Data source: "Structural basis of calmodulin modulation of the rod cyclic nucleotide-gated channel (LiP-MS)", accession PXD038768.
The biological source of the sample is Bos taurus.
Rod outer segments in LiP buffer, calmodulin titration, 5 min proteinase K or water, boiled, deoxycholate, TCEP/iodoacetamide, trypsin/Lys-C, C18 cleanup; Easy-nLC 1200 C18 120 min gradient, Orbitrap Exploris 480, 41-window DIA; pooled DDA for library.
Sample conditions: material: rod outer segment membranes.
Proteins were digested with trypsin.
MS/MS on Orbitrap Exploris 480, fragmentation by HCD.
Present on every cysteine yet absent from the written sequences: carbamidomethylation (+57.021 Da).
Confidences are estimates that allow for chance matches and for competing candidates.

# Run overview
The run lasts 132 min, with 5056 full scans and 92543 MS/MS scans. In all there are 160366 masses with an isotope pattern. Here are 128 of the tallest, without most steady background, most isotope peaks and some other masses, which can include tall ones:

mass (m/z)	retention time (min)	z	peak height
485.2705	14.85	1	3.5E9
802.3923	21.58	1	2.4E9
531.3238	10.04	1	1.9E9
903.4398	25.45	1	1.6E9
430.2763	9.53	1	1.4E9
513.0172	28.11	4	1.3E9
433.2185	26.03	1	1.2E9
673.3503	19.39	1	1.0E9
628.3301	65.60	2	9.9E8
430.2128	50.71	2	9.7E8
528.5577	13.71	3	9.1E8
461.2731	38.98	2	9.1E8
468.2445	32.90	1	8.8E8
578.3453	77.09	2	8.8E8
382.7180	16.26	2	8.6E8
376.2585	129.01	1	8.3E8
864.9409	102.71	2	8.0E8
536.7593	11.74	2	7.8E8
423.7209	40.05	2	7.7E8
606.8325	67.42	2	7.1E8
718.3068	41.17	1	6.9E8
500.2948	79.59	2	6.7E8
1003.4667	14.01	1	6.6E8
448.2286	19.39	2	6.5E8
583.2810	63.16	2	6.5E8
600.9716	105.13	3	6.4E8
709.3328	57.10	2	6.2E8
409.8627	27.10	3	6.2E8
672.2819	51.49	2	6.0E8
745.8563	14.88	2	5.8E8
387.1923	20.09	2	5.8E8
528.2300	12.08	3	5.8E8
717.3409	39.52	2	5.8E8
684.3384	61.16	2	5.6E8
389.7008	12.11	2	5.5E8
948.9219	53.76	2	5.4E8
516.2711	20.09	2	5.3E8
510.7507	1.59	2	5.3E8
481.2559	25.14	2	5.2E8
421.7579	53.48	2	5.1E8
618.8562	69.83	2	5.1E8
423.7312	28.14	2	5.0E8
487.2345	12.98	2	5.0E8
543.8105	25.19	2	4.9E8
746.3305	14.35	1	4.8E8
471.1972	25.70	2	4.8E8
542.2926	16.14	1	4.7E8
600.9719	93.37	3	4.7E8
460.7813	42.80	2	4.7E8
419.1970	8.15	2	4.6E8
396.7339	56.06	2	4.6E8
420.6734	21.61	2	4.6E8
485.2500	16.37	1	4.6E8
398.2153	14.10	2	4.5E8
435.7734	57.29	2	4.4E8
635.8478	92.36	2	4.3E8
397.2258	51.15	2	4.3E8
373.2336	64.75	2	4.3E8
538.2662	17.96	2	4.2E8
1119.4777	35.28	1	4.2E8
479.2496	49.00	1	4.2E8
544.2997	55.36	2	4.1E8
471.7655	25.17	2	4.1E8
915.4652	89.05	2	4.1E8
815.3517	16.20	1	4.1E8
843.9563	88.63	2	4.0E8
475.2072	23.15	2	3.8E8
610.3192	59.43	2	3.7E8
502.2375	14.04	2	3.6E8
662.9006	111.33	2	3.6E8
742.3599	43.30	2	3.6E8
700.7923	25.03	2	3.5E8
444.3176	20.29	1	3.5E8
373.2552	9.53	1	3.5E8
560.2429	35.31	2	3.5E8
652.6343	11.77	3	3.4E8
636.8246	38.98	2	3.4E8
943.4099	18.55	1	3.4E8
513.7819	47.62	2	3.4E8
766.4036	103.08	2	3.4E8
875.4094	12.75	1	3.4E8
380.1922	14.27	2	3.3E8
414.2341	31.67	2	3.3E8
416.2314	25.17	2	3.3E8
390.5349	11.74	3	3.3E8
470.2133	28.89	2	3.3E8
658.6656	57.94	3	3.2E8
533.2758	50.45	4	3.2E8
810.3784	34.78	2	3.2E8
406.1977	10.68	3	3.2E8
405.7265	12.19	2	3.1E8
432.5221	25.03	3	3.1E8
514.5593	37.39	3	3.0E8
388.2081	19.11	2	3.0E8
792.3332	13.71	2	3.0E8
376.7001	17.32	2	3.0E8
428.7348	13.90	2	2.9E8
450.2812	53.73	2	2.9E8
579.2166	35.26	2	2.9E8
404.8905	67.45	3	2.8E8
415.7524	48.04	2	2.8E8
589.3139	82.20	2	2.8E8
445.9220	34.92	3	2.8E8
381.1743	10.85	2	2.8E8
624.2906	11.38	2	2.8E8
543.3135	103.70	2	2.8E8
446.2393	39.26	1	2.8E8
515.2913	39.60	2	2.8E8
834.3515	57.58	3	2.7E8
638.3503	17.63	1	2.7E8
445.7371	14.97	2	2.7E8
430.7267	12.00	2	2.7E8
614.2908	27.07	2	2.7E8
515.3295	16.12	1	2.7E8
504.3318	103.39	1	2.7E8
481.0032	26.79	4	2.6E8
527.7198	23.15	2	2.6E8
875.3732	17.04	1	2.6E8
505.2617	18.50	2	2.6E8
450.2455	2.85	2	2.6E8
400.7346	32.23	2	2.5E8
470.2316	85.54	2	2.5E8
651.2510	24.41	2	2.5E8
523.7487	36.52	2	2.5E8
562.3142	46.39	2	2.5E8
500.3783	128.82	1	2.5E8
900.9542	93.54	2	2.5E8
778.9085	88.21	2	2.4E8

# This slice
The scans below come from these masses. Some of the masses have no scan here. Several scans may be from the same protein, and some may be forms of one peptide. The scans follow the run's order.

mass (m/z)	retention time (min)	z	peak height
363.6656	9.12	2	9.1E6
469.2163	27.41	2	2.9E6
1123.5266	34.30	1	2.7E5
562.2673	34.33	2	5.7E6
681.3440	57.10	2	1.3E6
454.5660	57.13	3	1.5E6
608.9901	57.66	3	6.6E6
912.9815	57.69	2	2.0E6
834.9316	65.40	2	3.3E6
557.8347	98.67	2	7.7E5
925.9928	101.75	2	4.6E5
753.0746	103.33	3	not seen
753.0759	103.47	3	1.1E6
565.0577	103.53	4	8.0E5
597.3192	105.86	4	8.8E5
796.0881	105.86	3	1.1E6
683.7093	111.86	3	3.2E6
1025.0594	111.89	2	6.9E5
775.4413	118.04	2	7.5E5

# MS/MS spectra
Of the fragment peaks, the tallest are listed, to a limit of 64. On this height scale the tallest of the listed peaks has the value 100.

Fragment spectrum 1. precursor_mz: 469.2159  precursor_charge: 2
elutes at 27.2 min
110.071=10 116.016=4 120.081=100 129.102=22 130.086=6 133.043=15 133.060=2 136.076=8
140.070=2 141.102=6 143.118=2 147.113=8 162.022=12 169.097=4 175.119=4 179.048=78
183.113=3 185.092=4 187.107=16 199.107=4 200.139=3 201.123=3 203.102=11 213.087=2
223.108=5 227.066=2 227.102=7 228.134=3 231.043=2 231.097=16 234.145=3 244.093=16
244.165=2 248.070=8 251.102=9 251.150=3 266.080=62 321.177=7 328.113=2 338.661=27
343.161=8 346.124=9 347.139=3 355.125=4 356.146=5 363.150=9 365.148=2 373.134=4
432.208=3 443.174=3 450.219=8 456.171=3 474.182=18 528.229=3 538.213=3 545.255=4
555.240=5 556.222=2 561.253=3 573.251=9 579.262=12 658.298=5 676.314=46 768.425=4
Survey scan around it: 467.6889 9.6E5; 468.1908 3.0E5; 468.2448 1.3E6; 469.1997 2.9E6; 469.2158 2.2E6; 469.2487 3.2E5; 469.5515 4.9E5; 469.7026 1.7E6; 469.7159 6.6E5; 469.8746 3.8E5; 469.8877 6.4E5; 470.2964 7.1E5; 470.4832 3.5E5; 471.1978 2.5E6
Explained peaks:
- 120.081: imm(F)
- 129.102: y1-H2O
- 130.086: y1-NH3
- 147.113: y1
- 234.145: y2
- 321.177: y3
- 328.113: int. EES-H2O
- 338.661: y6^2+
- 346.124: int. EES
- 356.146: int. PEE
- 432.208: y4-H2O
- 443.174: int. PEES
- 450.219: y4
- 561.253: y5-H2O
- 579.262: y5
- 658.298: y6-H2O
- 676.314: y6
Suggested sequence: GGFPEESSK [99%]

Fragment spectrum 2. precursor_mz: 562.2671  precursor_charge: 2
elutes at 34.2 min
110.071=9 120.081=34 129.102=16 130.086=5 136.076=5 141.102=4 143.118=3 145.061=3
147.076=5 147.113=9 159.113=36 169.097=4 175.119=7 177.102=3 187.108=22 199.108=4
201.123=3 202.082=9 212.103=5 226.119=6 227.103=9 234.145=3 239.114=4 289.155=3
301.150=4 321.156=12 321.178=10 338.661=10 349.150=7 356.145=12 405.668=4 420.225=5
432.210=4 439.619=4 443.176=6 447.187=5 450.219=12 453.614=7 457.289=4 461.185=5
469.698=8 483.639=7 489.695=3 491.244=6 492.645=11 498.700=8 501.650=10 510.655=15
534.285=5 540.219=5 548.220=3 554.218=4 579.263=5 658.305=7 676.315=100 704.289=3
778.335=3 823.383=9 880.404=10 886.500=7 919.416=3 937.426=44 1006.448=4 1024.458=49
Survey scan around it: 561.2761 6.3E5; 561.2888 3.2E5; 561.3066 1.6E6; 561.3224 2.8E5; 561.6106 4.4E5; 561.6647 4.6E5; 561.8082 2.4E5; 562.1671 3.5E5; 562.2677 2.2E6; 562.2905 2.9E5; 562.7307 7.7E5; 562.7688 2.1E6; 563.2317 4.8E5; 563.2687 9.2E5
Against scan 1, the neutral mass is about 186.10 Da heavier. Recurring here: scan 1's y1, y2, y3, y4, y5, y6 and y6^2+.
Explained peaks:
- 120.081: imm(F)
- 129.102: y1-H2O
- 130.086: y1-NH3
- 145.061: int. SG
- 147.113: y1
- 159.113: a2
- 169.097: b2-H2O
- 187.108: b2
- 199.108: int. PE-CO
- 202.082: int. SGG
- 226.119: b3-H2O
- 227.103: int. PE
- 234.145: y2
- 301.150: b4
- 321.178: y3
- 338.661: y6^2+
- 349.150: int. SGGF
- 356.145: int. PEE
- 432.210: y4-H2O
- 443.176: int. PEES
- 450.219: y4
- 579.263: y5
- 658.305: y6-H2O
- 676.315: y6
- 823.383: y7
- 880.404: y8
- 919.416: y9-H2O
- 937.426: y9
- 1006.448: y10-H2O
- 1024.458: y10
Suggested sequence: VSGGFPEESSK [99%]

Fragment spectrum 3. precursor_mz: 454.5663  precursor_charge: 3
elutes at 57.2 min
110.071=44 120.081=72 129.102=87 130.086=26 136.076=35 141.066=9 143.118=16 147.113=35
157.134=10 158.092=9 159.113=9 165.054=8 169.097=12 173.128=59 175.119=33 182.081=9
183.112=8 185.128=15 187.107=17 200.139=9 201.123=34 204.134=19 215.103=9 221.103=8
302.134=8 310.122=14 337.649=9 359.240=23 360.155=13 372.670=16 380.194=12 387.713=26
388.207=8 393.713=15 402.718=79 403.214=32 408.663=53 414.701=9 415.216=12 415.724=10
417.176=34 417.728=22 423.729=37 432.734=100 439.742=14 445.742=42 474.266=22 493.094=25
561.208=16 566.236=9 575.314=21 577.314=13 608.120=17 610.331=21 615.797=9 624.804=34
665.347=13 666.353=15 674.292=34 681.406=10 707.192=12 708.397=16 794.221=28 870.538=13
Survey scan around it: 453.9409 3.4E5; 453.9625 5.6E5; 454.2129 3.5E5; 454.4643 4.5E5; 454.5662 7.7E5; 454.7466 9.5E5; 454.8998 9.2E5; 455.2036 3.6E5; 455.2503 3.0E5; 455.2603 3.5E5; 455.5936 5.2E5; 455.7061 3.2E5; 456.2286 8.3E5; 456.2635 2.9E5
Explained peaks:
- 158.092: y1-NH3
- 175.119: y1
- 337.649: b5^2+
- 359.240: y3
- 474.266: y4
- 575.314: y5
- 615.797: y10-H2O^2+
- 624.804: y10^2+
- 674.292: b5
Suggested sequence: ICREDLTDAIR [90%]

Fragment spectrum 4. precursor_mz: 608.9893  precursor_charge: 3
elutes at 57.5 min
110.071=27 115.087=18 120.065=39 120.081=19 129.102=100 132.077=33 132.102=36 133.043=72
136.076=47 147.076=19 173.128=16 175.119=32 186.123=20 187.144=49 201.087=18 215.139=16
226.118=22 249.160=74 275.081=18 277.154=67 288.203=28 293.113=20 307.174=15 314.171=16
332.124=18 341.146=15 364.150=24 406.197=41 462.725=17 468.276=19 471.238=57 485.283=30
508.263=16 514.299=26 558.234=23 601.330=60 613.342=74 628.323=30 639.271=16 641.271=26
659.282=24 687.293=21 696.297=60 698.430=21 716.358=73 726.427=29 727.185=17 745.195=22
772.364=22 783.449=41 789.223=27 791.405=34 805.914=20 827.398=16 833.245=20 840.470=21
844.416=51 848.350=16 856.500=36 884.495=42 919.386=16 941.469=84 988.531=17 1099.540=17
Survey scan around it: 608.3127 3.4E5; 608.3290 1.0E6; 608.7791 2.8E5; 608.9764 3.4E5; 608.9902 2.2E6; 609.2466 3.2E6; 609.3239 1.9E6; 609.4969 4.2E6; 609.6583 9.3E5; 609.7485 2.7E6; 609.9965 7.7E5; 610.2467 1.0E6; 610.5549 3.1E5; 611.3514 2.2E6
Explained peaks:
- 175.119: y1
- 186.123: b3^2+
- 288.203: y2
- 307.174: b5^2+
- 341.146: int. PQD
- 462.725: y8-NH3^2+
- 471.238: y8^2+
- 485.283: b4
- 514.299: y4
- 601.330: y5
- 613.342: b5
- 698.430: a6
- 716.358: y6
- 726.427: b6
- 783.449: b7
- 844.416: y7
- 856.500: a8
- 884.495: b8
- 941.469: y8
- 1099.540: y10
Suggested sequence: RTLNQLGTPQDSPELR [99%]

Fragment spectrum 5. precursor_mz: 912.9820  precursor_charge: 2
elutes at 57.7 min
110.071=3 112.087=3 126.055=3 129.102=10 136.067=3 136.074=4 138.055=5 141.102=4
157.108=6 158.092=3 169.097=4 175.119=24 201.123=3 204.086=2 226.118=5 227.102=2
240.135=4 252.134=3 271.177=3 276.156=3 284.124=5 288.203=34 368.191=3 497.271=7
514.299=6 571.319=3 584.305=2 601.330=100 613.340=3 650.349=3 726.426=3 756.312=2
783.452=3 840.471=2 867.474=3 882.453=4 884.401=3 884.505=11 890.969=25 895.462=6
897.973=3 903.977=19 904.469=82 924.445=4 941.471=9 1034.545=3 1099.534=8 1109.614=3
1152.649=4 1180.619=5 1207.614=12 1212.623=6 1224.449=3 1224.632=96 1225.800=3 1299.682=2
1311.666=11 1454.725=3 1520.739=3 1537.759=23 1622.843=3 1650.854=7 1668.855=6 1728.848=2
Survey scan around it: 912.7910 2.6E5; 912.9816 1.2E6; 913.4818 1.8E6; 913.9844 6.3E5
The same neutral mass as scan 4, at another charge and at about the same time. Shared peaks include that scan's b6, b7, y1, y2, y4, y5, y8 and y10.
Explained peaks:
- 112.087: imm(R-NH3)
- 157.108: y1-H2O
- 158.092: y1-NH3
- 175.119: y1
- 226.118: int. PQ
- 227.102: int. PE
- 271.177: y2-NH3
- 288.203: y2
- 497.271: y4-NH3
- 514.299: y4
- 584.305: y5-NH3
- 601.330: y5
- 613.340: b5
- 726.426: b6
- 783.452: b7
- 867.474: b8-NH3
- 903.977: parent-H2O^2+
- 904.469: parent-NH3^2+
- 924.445: y8-NH3
- 941.471: y8
- 1099.534: y10
- 1109.614: b10
- 1207.614: b11-NH3
- 1212.623: y11
- 1224.632: b11
- 1311.666: b12
- 1454.725: y13
- 1520.739: b14-NH3
- 1537.759: b14
- 1622.843: a15
- 1650.854: b15
- 1668.855: y15
Suggested sequence: RTLNQLGTPQDSPELR [99%]

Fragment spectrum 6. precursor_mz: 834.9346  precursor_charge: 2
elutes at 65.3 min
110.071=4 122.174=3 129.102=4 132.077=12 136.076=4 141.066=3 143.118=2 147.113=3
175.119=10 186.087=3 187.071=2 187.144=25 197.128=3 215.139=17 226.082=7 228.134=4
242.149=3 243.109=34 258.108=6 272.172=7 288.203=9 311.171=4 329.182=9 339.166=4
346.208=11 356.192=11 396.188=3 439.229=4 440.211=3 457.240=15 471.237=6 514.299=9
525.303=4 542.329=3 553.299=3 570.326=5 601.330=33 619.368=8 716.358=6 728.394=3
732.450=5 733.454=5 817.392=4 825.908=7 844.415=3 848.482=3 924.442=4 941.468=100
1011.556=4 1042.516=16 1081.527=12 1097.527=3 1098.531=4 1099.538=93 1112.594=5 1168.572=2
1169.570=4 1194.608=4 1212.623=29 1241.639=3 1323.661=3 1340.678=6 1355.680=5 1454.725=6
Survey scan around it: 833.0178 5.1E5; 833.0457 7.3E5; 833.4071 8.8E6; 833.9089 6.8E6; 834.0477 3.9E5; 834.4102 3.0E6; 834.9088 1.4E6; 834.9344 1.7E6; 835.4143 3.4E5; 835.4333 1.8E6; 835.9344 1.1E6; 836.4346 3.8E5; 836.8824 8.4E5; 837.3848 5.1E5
Compared with scan 4, the neutral mass is about 156.09 Da lighter. Shared peaks include that scan's y2, y4, y5, y6, y7, y8, y8^2+ and y10. Shifted by that mass: that scan's b4 to 329.182 (b3 here), b5 to 457.240 (b4 here), b6 to 570.326 (b5 here), b8 to 728.394 (b7 here).
Explained peaks:
- 175.119: y1
- 187.144: a2
- 197.128: b2-H2O
- 215.139: b2
- 228.134: int. LN
- 242.149: int. QL
- 243.109: int. NQ
- 288.203: y2
- 311.171: b3-H2O
- 329.182: b3
- 356.192: int. LNQ
- 439.229: b4-H2O
- 440.211: b4-NH3
- 457.240: b4
- 471.237: y8^2+
- 514.299: y4
- 542.329: a5
- 553.299: b5-NH3
- 570.326: b5
- 601.330: y5
- 716.358: y6
- 728.394: b7
- 844.415: y7
- 924.442: y8-NH3
- 941.468: y8
- 1042.516: y9
- 1081.527: y10-H2O
- 1099.538: y10
- 1194.608: y11-H2O
- 1212.623: y11
- 1323.661: y12-NH3
- 1340.678: y12
- 1454.725: y13
Suggested sequence: TLNQLGTPQDSPELR [99%]

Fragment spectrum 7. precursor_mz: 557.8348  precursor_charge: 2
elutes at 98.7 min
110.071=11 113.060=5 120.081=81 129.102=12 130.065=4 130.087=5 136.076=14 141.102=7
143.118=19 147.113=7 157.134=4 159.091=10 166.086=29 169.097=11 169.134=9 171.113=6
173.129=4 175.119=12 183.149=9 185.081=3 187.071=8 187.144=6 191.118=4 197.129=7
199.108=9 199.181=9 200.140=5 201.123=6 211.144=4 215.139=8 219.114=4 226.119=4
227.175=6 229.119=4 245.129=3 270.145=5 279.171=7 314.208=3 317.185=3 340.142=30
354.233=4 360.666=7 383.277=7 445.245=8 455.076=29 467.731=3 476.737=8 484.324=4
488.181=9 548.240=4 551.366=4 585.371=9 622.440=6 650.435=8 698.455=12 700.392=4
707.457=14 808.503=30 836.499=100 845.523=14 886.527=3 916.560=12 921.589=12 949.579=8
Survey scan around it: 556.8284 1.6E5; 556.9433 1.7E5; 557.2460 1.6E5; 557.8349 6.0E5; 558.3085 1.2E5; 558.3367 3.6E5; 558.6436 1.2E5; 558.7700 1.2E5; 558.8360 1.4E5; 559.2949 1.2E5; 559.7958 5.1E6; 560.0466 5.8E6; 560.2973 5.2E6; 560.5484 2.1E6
Explained peaks:
- 120.081: imm(F)
- 171.113: a2
- 175.119: y1
- 199.108: b2
- 270.145: b3
- 484.324: y4
- 585.371: y5
- 698.455: y6
- 845.523: y7
- 916.560: y8
Suggested sequence: TPAFLTPVLR [99%]

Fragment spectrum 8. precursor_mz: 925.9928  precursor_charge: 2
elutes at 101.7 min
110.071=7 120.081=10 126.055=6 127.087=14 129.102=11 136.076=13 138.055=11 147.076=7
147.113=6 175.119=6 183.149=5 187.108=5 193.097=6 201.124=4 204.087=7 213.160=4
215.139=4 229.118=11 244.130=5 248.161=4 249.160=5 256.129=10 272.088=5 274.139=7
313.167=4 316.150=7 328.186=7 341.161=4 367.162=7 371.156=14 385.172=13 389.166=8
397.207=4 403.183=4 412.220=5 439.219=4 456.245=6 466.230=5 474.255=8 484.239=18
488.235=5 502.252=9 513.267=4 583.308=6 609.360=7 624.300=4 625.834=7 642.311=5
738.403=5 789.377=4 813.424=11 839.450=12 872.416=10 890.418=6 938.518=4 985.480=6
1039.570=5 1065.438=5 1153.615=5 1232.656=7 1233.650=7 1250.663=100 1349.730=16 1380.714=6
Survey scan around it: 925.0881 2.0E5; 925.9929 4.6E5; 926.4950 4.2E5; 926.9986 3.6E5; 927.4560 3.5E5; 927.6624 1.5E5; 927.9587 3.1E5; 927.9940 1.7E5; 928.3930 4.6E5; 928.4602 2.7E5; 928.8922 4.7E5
Explained peaks:
- 120.081: imm(F)
- 129.102: y1-H2O
- 147.113: y1
- 187.108: int. SV
- 201.124: a2
- 215.139: int. TI
- 229.118: b2
- 248.161: y2
- 256.129: int. SSV-H2O
- 274.139: int. SSV
- 316.150: b3
- 385.172: b4-H2O
- 389.166: int. DSSV
- 403.183: b4
- 412.220: int. VPNT
- 474.255: a5
- 484.239: b5-H2O
- 502.252: b5
- 513.267: int. PNTVT
- 583.308: b6-H2O
- 609.360: y5
- 625.834: y11^2+
- 642.311: int. PNTVTE
- 738.403: y6
- 839.450: y7
- 938.518: y8
- 1039.570: y9
- 1153.615: y10
- 1232.656: y11-H2O
- 1233.650: y11-H2O iso1
- 1250.663: y11
- 1349.730: y12
Suggested sequence: LDSSVVPNTVTEFTITK [99%]

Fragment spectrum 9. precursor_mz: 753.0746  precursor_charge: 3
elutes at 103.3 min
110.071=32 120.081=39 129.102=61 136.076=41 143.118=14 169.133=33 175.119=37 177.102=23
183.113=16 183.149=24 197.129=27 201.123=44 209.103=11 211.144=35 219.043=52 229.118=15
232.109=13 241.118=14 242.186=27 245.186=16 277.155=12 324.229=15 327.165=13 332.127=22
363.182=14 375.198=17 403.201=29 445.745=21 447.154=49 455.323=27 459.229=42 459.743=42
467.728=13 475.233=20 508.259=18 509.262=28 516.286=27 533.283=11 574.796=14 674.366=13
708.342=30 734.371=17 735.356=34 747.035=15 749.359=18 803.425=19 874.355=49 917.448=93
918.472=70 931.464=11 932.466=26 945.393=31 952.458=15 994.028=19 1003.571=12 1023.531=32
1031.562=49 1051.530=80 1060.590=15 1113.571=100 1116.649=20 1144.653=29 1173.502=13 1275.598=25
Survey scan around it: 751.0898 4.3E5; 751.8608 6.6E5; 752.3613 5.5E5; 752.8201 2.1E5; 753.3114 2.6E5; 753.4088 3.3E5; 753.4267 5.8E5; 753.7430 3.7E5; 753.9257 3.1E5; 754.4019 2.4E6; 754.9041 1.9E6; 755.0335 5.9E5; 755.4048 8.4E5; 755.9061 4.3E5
Explained peaks:
- 110.071: imm(H)
- 120.081: imm(F)
- 175.119: y1
- 209.103: b2
- 324.229: int. PLI
- 403.201: b7^2+
- 459.229: y8^2+
- 459.743: b8^2+
- 516.286: b9^2+
- 533.283: y4
- 708.342: b6
- 749.359: y6
- 917.448: y8
- 918.472: b8
- 1003.571: a9
- 1031.562: b9
- 1113.571: y10
- 1116.649: a10
- 1144.653: b10
Suggested sequence: AHVREDPLIIPVPASENPFR [99%]

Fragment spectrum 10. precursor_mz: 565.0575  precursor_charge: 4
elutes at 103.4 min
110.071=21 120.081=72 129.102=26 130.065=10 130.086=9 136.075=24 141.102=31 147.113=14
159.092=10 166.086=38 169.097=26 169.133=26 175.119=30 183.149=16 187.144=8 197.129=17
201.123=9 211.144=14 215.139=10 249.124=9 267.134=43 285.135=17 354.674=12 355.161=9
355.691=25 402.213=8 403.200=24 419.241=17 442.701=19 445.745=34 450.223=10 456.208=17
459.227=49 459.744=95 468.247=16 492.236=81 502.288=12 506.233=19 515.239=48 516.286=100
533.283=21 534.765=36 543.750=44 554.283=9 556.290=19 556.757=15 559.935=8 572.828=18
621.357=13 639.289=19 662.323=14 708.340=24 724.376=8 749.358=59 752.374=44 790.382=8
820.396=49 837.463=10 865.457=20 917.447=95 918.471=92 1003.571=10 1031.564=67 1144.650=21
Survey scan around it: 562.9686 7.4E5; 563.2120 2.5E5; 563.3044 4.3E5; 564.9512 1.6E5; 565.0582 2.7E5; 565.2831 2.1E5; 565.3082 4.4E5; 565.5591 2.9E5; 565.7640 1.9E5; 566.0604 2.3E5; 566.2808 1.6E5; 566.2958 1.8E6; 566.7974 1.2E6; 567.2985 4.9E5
The same neutral mass as scan 9, at another charge and at about the same time. Shared peaks include scan 9's b9, b9^2+, b10, y1, y4, y6, y8 and y8^2+.
Explained peaks:
- 110.071: imm(H)
- 120.081: imm(F)
- 141.102: int. PA-CO
- 169.097: int. PA
- 169.133: int. PV-CO
- 175.119: y1
- 183.149: int. PL-CO
- 197.129: int. PV
- 211.144: int. PL
- 354.674: b6^2+
- 402.213: y3-NH3
- 403.200: b7^2+
- 419.241: y3
- 450.223: y8-H2O^2+
- 459.227: y8^2+
- 459.744: b8^2+
- 516.286: b9^2+
- 533.283: y4
- 572.828: b10^2+
- 621.357: b11^2+
- 662.323: y5
- 708.340: b6
- 749.358: y6
- 820.396: y7
- 917.447: y8
- 918.471: b8
- 1003.571: a9
- 1031.564: b9
- 1144.650: b10
Suggested sequence: AHVREDPLIIPVPASENPFR [99%]

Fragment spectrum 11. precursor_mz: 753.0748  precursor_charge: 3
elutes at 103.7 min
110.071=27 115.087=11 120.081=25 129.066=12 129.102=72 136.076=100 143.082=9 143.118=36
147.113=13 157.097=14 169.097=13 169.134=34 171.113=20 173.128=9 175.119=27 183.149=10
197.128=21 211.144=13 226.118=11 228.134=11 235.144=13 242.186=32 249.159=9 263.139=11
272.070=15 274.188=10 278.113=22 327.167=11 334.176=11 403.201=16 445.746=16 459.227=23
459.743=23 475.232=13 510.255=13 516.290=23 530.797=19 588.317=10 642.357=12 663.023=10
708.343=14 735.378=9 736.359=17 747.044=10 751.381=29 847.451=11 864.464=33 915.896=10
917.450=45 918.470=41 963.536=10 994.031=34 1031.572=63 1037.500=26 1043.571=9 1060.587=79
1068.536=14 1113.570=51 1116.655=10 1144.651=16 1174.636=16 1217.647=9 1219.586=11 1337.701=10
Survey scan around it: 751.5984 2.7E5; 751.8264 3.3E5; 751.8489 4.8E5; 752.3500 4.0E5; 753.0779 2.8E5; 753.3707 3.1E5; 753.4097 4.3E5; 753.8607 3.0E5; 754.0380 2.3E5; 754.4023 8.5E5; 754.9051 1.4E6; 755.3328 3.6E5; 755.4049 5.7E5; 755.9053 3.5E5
Same precursor as scan 9 and at about the same time. Recurring here: that scan's b8^2+, b9, b9^2+, b10, y1, y8, y8^2+ and y10.
Explained peaks:
- 110.071: imm(H)
- 120.081: imm(F)
- 175.119: y1
- 403.201: b7^2+
- 459.227: y8^2+
- 459.743: b8^2+
- 516.290: b9^2+
- 708.343: b6
- 917.450: y8
- 918.470: b8
- 1031.572: b9
- 1113.570: y10
- 1116.655: a10
- 1144.651: b10
Suggested sequence: AHVREDPLIIPVPASENPFR [90%]

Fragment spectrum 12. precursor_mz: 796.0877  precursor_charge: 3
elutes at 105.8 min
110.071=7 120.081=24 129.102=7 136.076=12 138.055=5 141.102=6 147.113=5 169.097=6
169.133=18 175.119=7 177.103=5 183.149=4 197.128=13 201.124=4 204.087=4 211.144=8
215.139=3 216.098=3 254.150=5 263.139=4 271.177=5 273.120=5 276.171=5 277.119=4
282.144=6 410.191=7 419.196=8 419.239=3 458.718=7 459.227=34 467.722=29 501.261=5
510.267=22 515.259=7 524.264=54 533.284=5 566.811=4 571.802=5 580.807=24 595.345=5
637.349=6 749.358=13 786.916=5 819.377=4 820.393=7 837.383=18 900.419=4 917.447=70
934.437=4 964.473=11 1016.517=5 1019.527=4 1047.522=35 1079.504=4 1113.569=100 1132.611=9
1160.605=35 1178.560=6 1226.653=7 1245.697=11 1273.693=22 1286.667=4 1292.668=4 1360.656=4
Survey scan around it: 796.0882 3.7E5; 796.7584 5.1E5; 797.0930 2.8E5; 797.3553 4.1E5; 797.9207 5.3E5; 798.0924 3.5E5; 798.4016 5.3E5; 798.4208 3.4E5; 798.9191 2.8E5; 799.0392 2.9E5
Compared with scan 11, this peptide measures about 129.04 Da heavier. Recurring here: that scan's y1, y8, y8^2+ and y10. Shifted by that mass, divided by the ion's charge: scan 11's b6 to 837.383 (b7 here), b7^2+ to 467.722 (b8^2+ here), b8 to 1047.522 (b9 here), b8^2+ to 524.264 (b9^2+ here), b9 to 1160.605 (b10 here).
Explained peaks:
- 110.071: imm(H)
- 120.081: imm(F)
- 141.102: int. PA-CO
- 169.097: int. PA
- 169.133: int. PV-CO
- 175.119: y1
- 183.149: int. PL-CO
- 197.128: int. PV
- 211.144: int. PL
- 410.191: b7-H2O^2+
- 419.196: b7^2+
- 419.239: y3
- 458.718: b8-H2O^2+
- 459.227: y8^2+
- 467.722: b8^2+
- 515.259: b9-H2O^2+
- 524.264: b9^2+
- 533.284: y4
- 571.802: b10-H2O^2+
- 580.807: b10^2+
- 637.349: b11^2+
- 749.358: y6
- 819.377: b7-H2O
- 820.393: y7
- 837.383: b7
- 900.419: y8-NH3
- 917.447: y8
- 934.437: b8
- 1016.517: y9
- 1019.527: a9
- 1047.522: b9
- 1113.569: y10
- 1132.611: a10
- 1160.605: b10
- 1226.653: y11
- 1245.697: a11
- 1273.693: b11
Suggested sequence: EAHVREDPLIIPVPASENPFR [99%]

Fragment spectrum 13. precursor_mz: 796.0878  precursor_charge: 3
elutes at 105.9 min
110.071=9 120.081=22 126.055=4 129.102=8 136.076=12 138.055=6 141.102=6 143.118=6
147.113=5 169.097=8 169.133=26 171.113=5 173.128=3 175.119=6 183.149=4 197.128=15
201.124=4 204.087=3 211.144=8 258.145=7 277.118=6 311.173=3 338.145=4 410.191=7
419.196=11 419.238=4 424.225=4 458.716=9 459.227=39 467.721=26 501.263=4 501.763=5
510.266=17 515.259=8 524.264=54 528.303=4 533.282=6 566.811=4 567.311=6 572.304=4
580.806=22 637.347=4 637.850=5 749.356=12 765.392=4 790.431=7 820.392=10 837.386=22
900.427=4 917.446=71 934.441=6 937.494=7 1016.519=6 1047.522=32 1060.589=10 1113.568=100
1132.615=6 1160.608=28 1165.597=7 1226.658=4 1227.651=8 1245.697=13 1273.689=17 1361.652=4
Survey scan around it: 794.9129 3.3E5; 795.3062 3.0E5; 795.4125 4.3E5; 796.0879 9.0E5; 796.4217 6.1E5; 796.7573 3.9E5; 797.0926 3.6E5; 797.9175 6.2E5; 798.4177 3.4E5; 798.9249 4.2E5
Same precursor as scan 12 and at about the same time. Recurring here: that scan's y4, y6, y7, y8, y8^2+, y9, y10 and y11.
Explained peaks:
- 110.071: imm(H)
- 120.081: imm(F)
- 141.102: int. PA-CO
- 169.097: int. PA
- 169.133: int. PV-CO
- 175.119: y1
- 183.149: int. PL-CO
- 197.128: int. PV
- 211.144: int. PL
- 338.145: b3
- 410.191: b7-H2O^2+
- 419.196: b7^2+
- 419.238: y3
- 458.716: b8-H2O^2+
- 459.227: y8^2+
- 467.721: b8^2+
- 515.259: b9-H2O^2+
- 524.264: b9^2+
- 533.282: y4
- 580.806: b10^2+
- 637.347: b11^2+
- 637.850: b11^2+ iso1
- 749.356: y6
- 820.392: y7
- 837.386: b7
- 900.427: y8-NH3
- 917.446: y8
- 934.441: b8
- 1016.519: y9
- 1047.522: b9
- 1113.568: y10
- 1132.615: a10
- 1160.608: b10
- 1226.658: y11
- 1245.697: a11
- 1273.689: b11
Suggested sequence: EAHVREDPLIIPVPASENPFR [98%]

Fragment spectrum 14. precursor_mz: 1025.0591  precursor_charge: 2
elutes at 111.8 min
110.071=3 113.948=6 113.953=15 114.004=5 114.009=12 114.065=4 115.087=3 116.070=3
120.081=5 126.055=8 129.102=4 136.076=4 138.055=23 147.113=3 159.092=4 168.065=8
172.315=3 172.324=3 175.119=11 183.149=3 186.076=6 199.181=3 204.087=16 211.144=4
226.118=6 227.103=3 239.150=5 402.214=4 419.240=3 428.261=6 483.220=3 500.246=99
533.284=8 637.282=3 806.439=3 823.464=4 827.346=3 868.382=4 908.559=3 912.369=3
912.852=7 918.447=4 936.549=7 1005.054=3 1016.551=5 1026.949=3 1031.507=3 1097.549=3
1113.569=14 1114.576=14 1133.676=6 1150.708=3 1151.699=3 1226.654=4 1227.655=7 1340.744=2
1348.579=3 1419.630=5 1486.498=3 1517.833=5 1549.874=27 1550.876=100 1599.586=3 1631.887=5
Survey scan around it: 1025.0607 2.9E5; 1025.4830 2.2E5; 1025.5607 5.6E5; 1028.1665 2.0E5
Against scan 10, this peptide measures about 208.10 Da lighter. Shared peaks include scan 10's y1, y3 and y4. Moved by the same mass: scan 10's b6 to 500.246 (b4 here), b9 to 823.464 (b7 here), b10 to 936.549 (b8 here).
Explained peaks:
- 120.081: imm(F)
- 175.119: y1
- 239.150: b2-NH3
- 402.214: y3-NH3
- 419.240: y3
- 483.220: b4-NH3
- 500.246: b4
- 533.284: y4
- 806.439: b7-NH3
- 823.464: b7
- 908.559: a8
- 936.549: b8
- 1016.551: parent-NH3^2+
- 1113.569: y10
- 1114.576: y10 iso1
- 1226.654: y11
- 1549.874: y14
Suggested sequence: VREDPLIIPVPASENPFR [90%]

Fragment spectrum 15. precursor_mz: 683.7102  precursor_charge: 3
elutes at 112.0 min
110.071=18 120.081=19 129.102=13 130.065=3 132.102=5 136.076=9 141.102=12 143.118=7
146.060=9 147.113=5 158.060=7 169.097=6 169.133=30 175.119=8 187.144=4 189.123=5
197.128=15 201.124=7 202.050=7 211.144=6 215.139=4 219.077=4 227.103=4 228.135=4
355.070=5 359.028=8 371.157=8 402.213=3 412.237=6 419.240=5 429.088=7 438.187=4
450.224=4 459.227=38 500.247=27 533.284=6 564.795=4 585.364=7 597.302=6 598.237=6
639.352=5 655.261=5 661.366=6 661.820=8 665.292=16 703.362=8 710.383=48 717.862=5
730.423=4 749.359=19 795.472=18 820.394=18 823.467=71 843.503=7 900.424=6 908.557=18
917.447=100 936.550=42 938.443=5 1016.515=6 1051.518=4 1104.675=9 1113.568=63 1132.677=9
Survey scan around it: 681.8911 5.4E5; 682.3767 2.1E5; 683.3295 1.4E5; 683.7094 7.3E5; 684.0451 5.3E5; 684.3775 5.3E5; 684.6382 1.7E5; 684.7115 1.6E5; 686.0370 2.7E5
The same neutral mass as scan 14, at another charge and at about the same time. The peaks in common include that scan's b4, b7, b8, y1, y3, y4 and y10.
Explained peaks:
- 120.081: b2-NH3^2+
- 141.102: int. PA-CO
- 169.097: int. PA
- 169.133: int. PV-CO
- 175.119: y1
- 197.128: int. PV
- 211.144: int. PL
- 402.213: y3-NH3
- 412.237: b7^2+
- 419.240: y3
- 450.224: y8-H2O^2+
- 459.227: y8^2+
- 500.247: b4
- 533.284: y4
- 597.302: b5
- 661.366: y12-H2O^2+
- 710.383: b6
- 749.359: y6
- 795.472: a7
- 820.394: y7
- 823.467: b7
- 900.424: y8-NH3
- 908.557: a8
- 917.447: y8
- 936.550: b8
- 1016.515: y9
- 1104.675: a10
- 1113.568: y10
- 1132.677: b10
Suggested sequence: VREDPLIIPVPASENPFR [99%]

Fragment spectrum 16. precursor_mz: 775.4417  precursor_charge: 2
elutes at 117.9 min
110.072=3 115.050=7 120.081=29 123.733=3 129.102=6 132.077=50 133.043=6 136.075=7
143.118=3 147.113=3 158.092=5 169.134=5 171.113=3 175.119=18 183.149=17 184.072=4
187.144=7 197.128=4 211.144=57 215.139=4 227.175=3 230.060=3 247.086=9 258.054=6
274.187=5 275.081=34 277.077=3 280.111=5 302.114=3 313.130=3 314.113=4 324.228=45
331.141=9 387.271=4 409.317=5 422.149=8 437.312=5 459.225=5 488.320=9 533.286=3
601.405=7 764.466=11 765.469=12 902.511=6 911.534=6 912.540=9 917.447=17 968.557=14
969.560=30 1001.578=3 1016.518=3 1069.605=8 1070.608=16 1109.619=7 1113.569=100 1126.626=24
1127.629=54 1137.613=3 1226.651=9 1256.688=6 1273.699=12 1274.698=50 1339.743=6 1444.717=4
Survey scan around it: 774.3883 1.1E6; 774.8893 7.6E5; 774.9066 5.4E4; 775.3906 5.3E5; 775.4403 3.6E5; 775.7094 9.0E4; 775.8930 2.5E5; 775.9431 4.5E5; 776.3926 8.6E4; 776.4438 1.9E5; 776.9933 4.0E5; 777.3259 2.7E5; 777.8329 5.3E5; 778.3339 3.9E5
Relative to scan 14, the neutral mass is about 499.23 Da lighter. Shared peaks include that scan's y1, y4, y10 and y11. Shifted by that mass: that scan's b7 to 324.228 (b3 here), b8 to 437.312 (b4 here).
Explained peaks:
- 120.081: imm(F)
- 158.092: y1-NH3
- 175.119: y1
- 183.149: a2
- 211.144: b2
- 324.228: b3
- 409.317: a4
- 437.312: b4
- 459.225: y8^2+
- 533.286: y4
- 917.447: y8
- 1016.518: y9
- 1113.569: y10
- 1226.651: y11
- 1339.743: y12
Suggested sequence: PLIIPVPASENPFR [99%]

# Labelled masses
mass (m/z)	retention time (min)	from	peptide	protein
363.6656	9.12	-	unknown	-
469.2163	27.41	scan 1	GGFPEESSK	STX7
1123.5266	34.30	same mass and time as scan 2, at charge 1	VSGGFPEESSK	STX7
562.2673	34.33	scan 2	VSGGFPEESSK	STX7
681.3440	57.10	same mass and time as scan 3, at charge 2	ICREDLTDAIR	ELAPOR2
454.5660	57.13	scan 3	ICREDLTDAIR	ELAPOR2
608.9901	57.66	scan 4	RTLNQLGTPQDSPELR	STX7
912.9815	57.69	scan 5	RTLNQLGTPQDSPELR	STX7
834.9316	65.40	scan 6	TLNQLGTPQDSPELR	STX7
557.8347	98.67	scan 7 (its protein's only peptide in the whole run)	TPAFLTPVLR	HTT (rests on one peptide)
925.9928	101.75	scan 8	LDSSVVPNTVTEFTITK	TNR
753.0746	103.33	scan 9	AHVREDPLIIPVPASENPFR	GNG4
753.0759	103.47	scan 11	AHVREDPLIIPVPASENPFR	GNG4
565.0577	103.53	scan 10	AHVREDPLIIPVPASENPFR	GNG4
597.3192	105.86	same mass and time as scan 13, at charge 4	EAHVREDPLIIPVPASENPFR	GNG4
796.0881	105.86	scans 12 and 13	EAHVREDPLIIPVPASENPFR	GNG4
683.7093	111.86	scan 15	VREDPLIIPVPASENPFR	GNG4
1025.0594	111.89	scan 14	VREDPLIIPVPASENPFR	GNG4
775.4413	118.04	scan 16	PLIIPVPASENPFR	GNG4

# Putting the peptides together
- Scans 1, 2, 4, 5 and 6: 4 peptides of Syntaxin-7 (STX7, Q3ZBT5). These scans cover residues 34-49 and 128-138 of its 261 residues.
- Scans 9, 10, 11, 12, 13, 14, 15 and 16: 4 peptides of Guanine nucleotide-binding protein subunit gamma (GNG4, A4IFL6). These scans cover residues 46-66 of its 75 residues.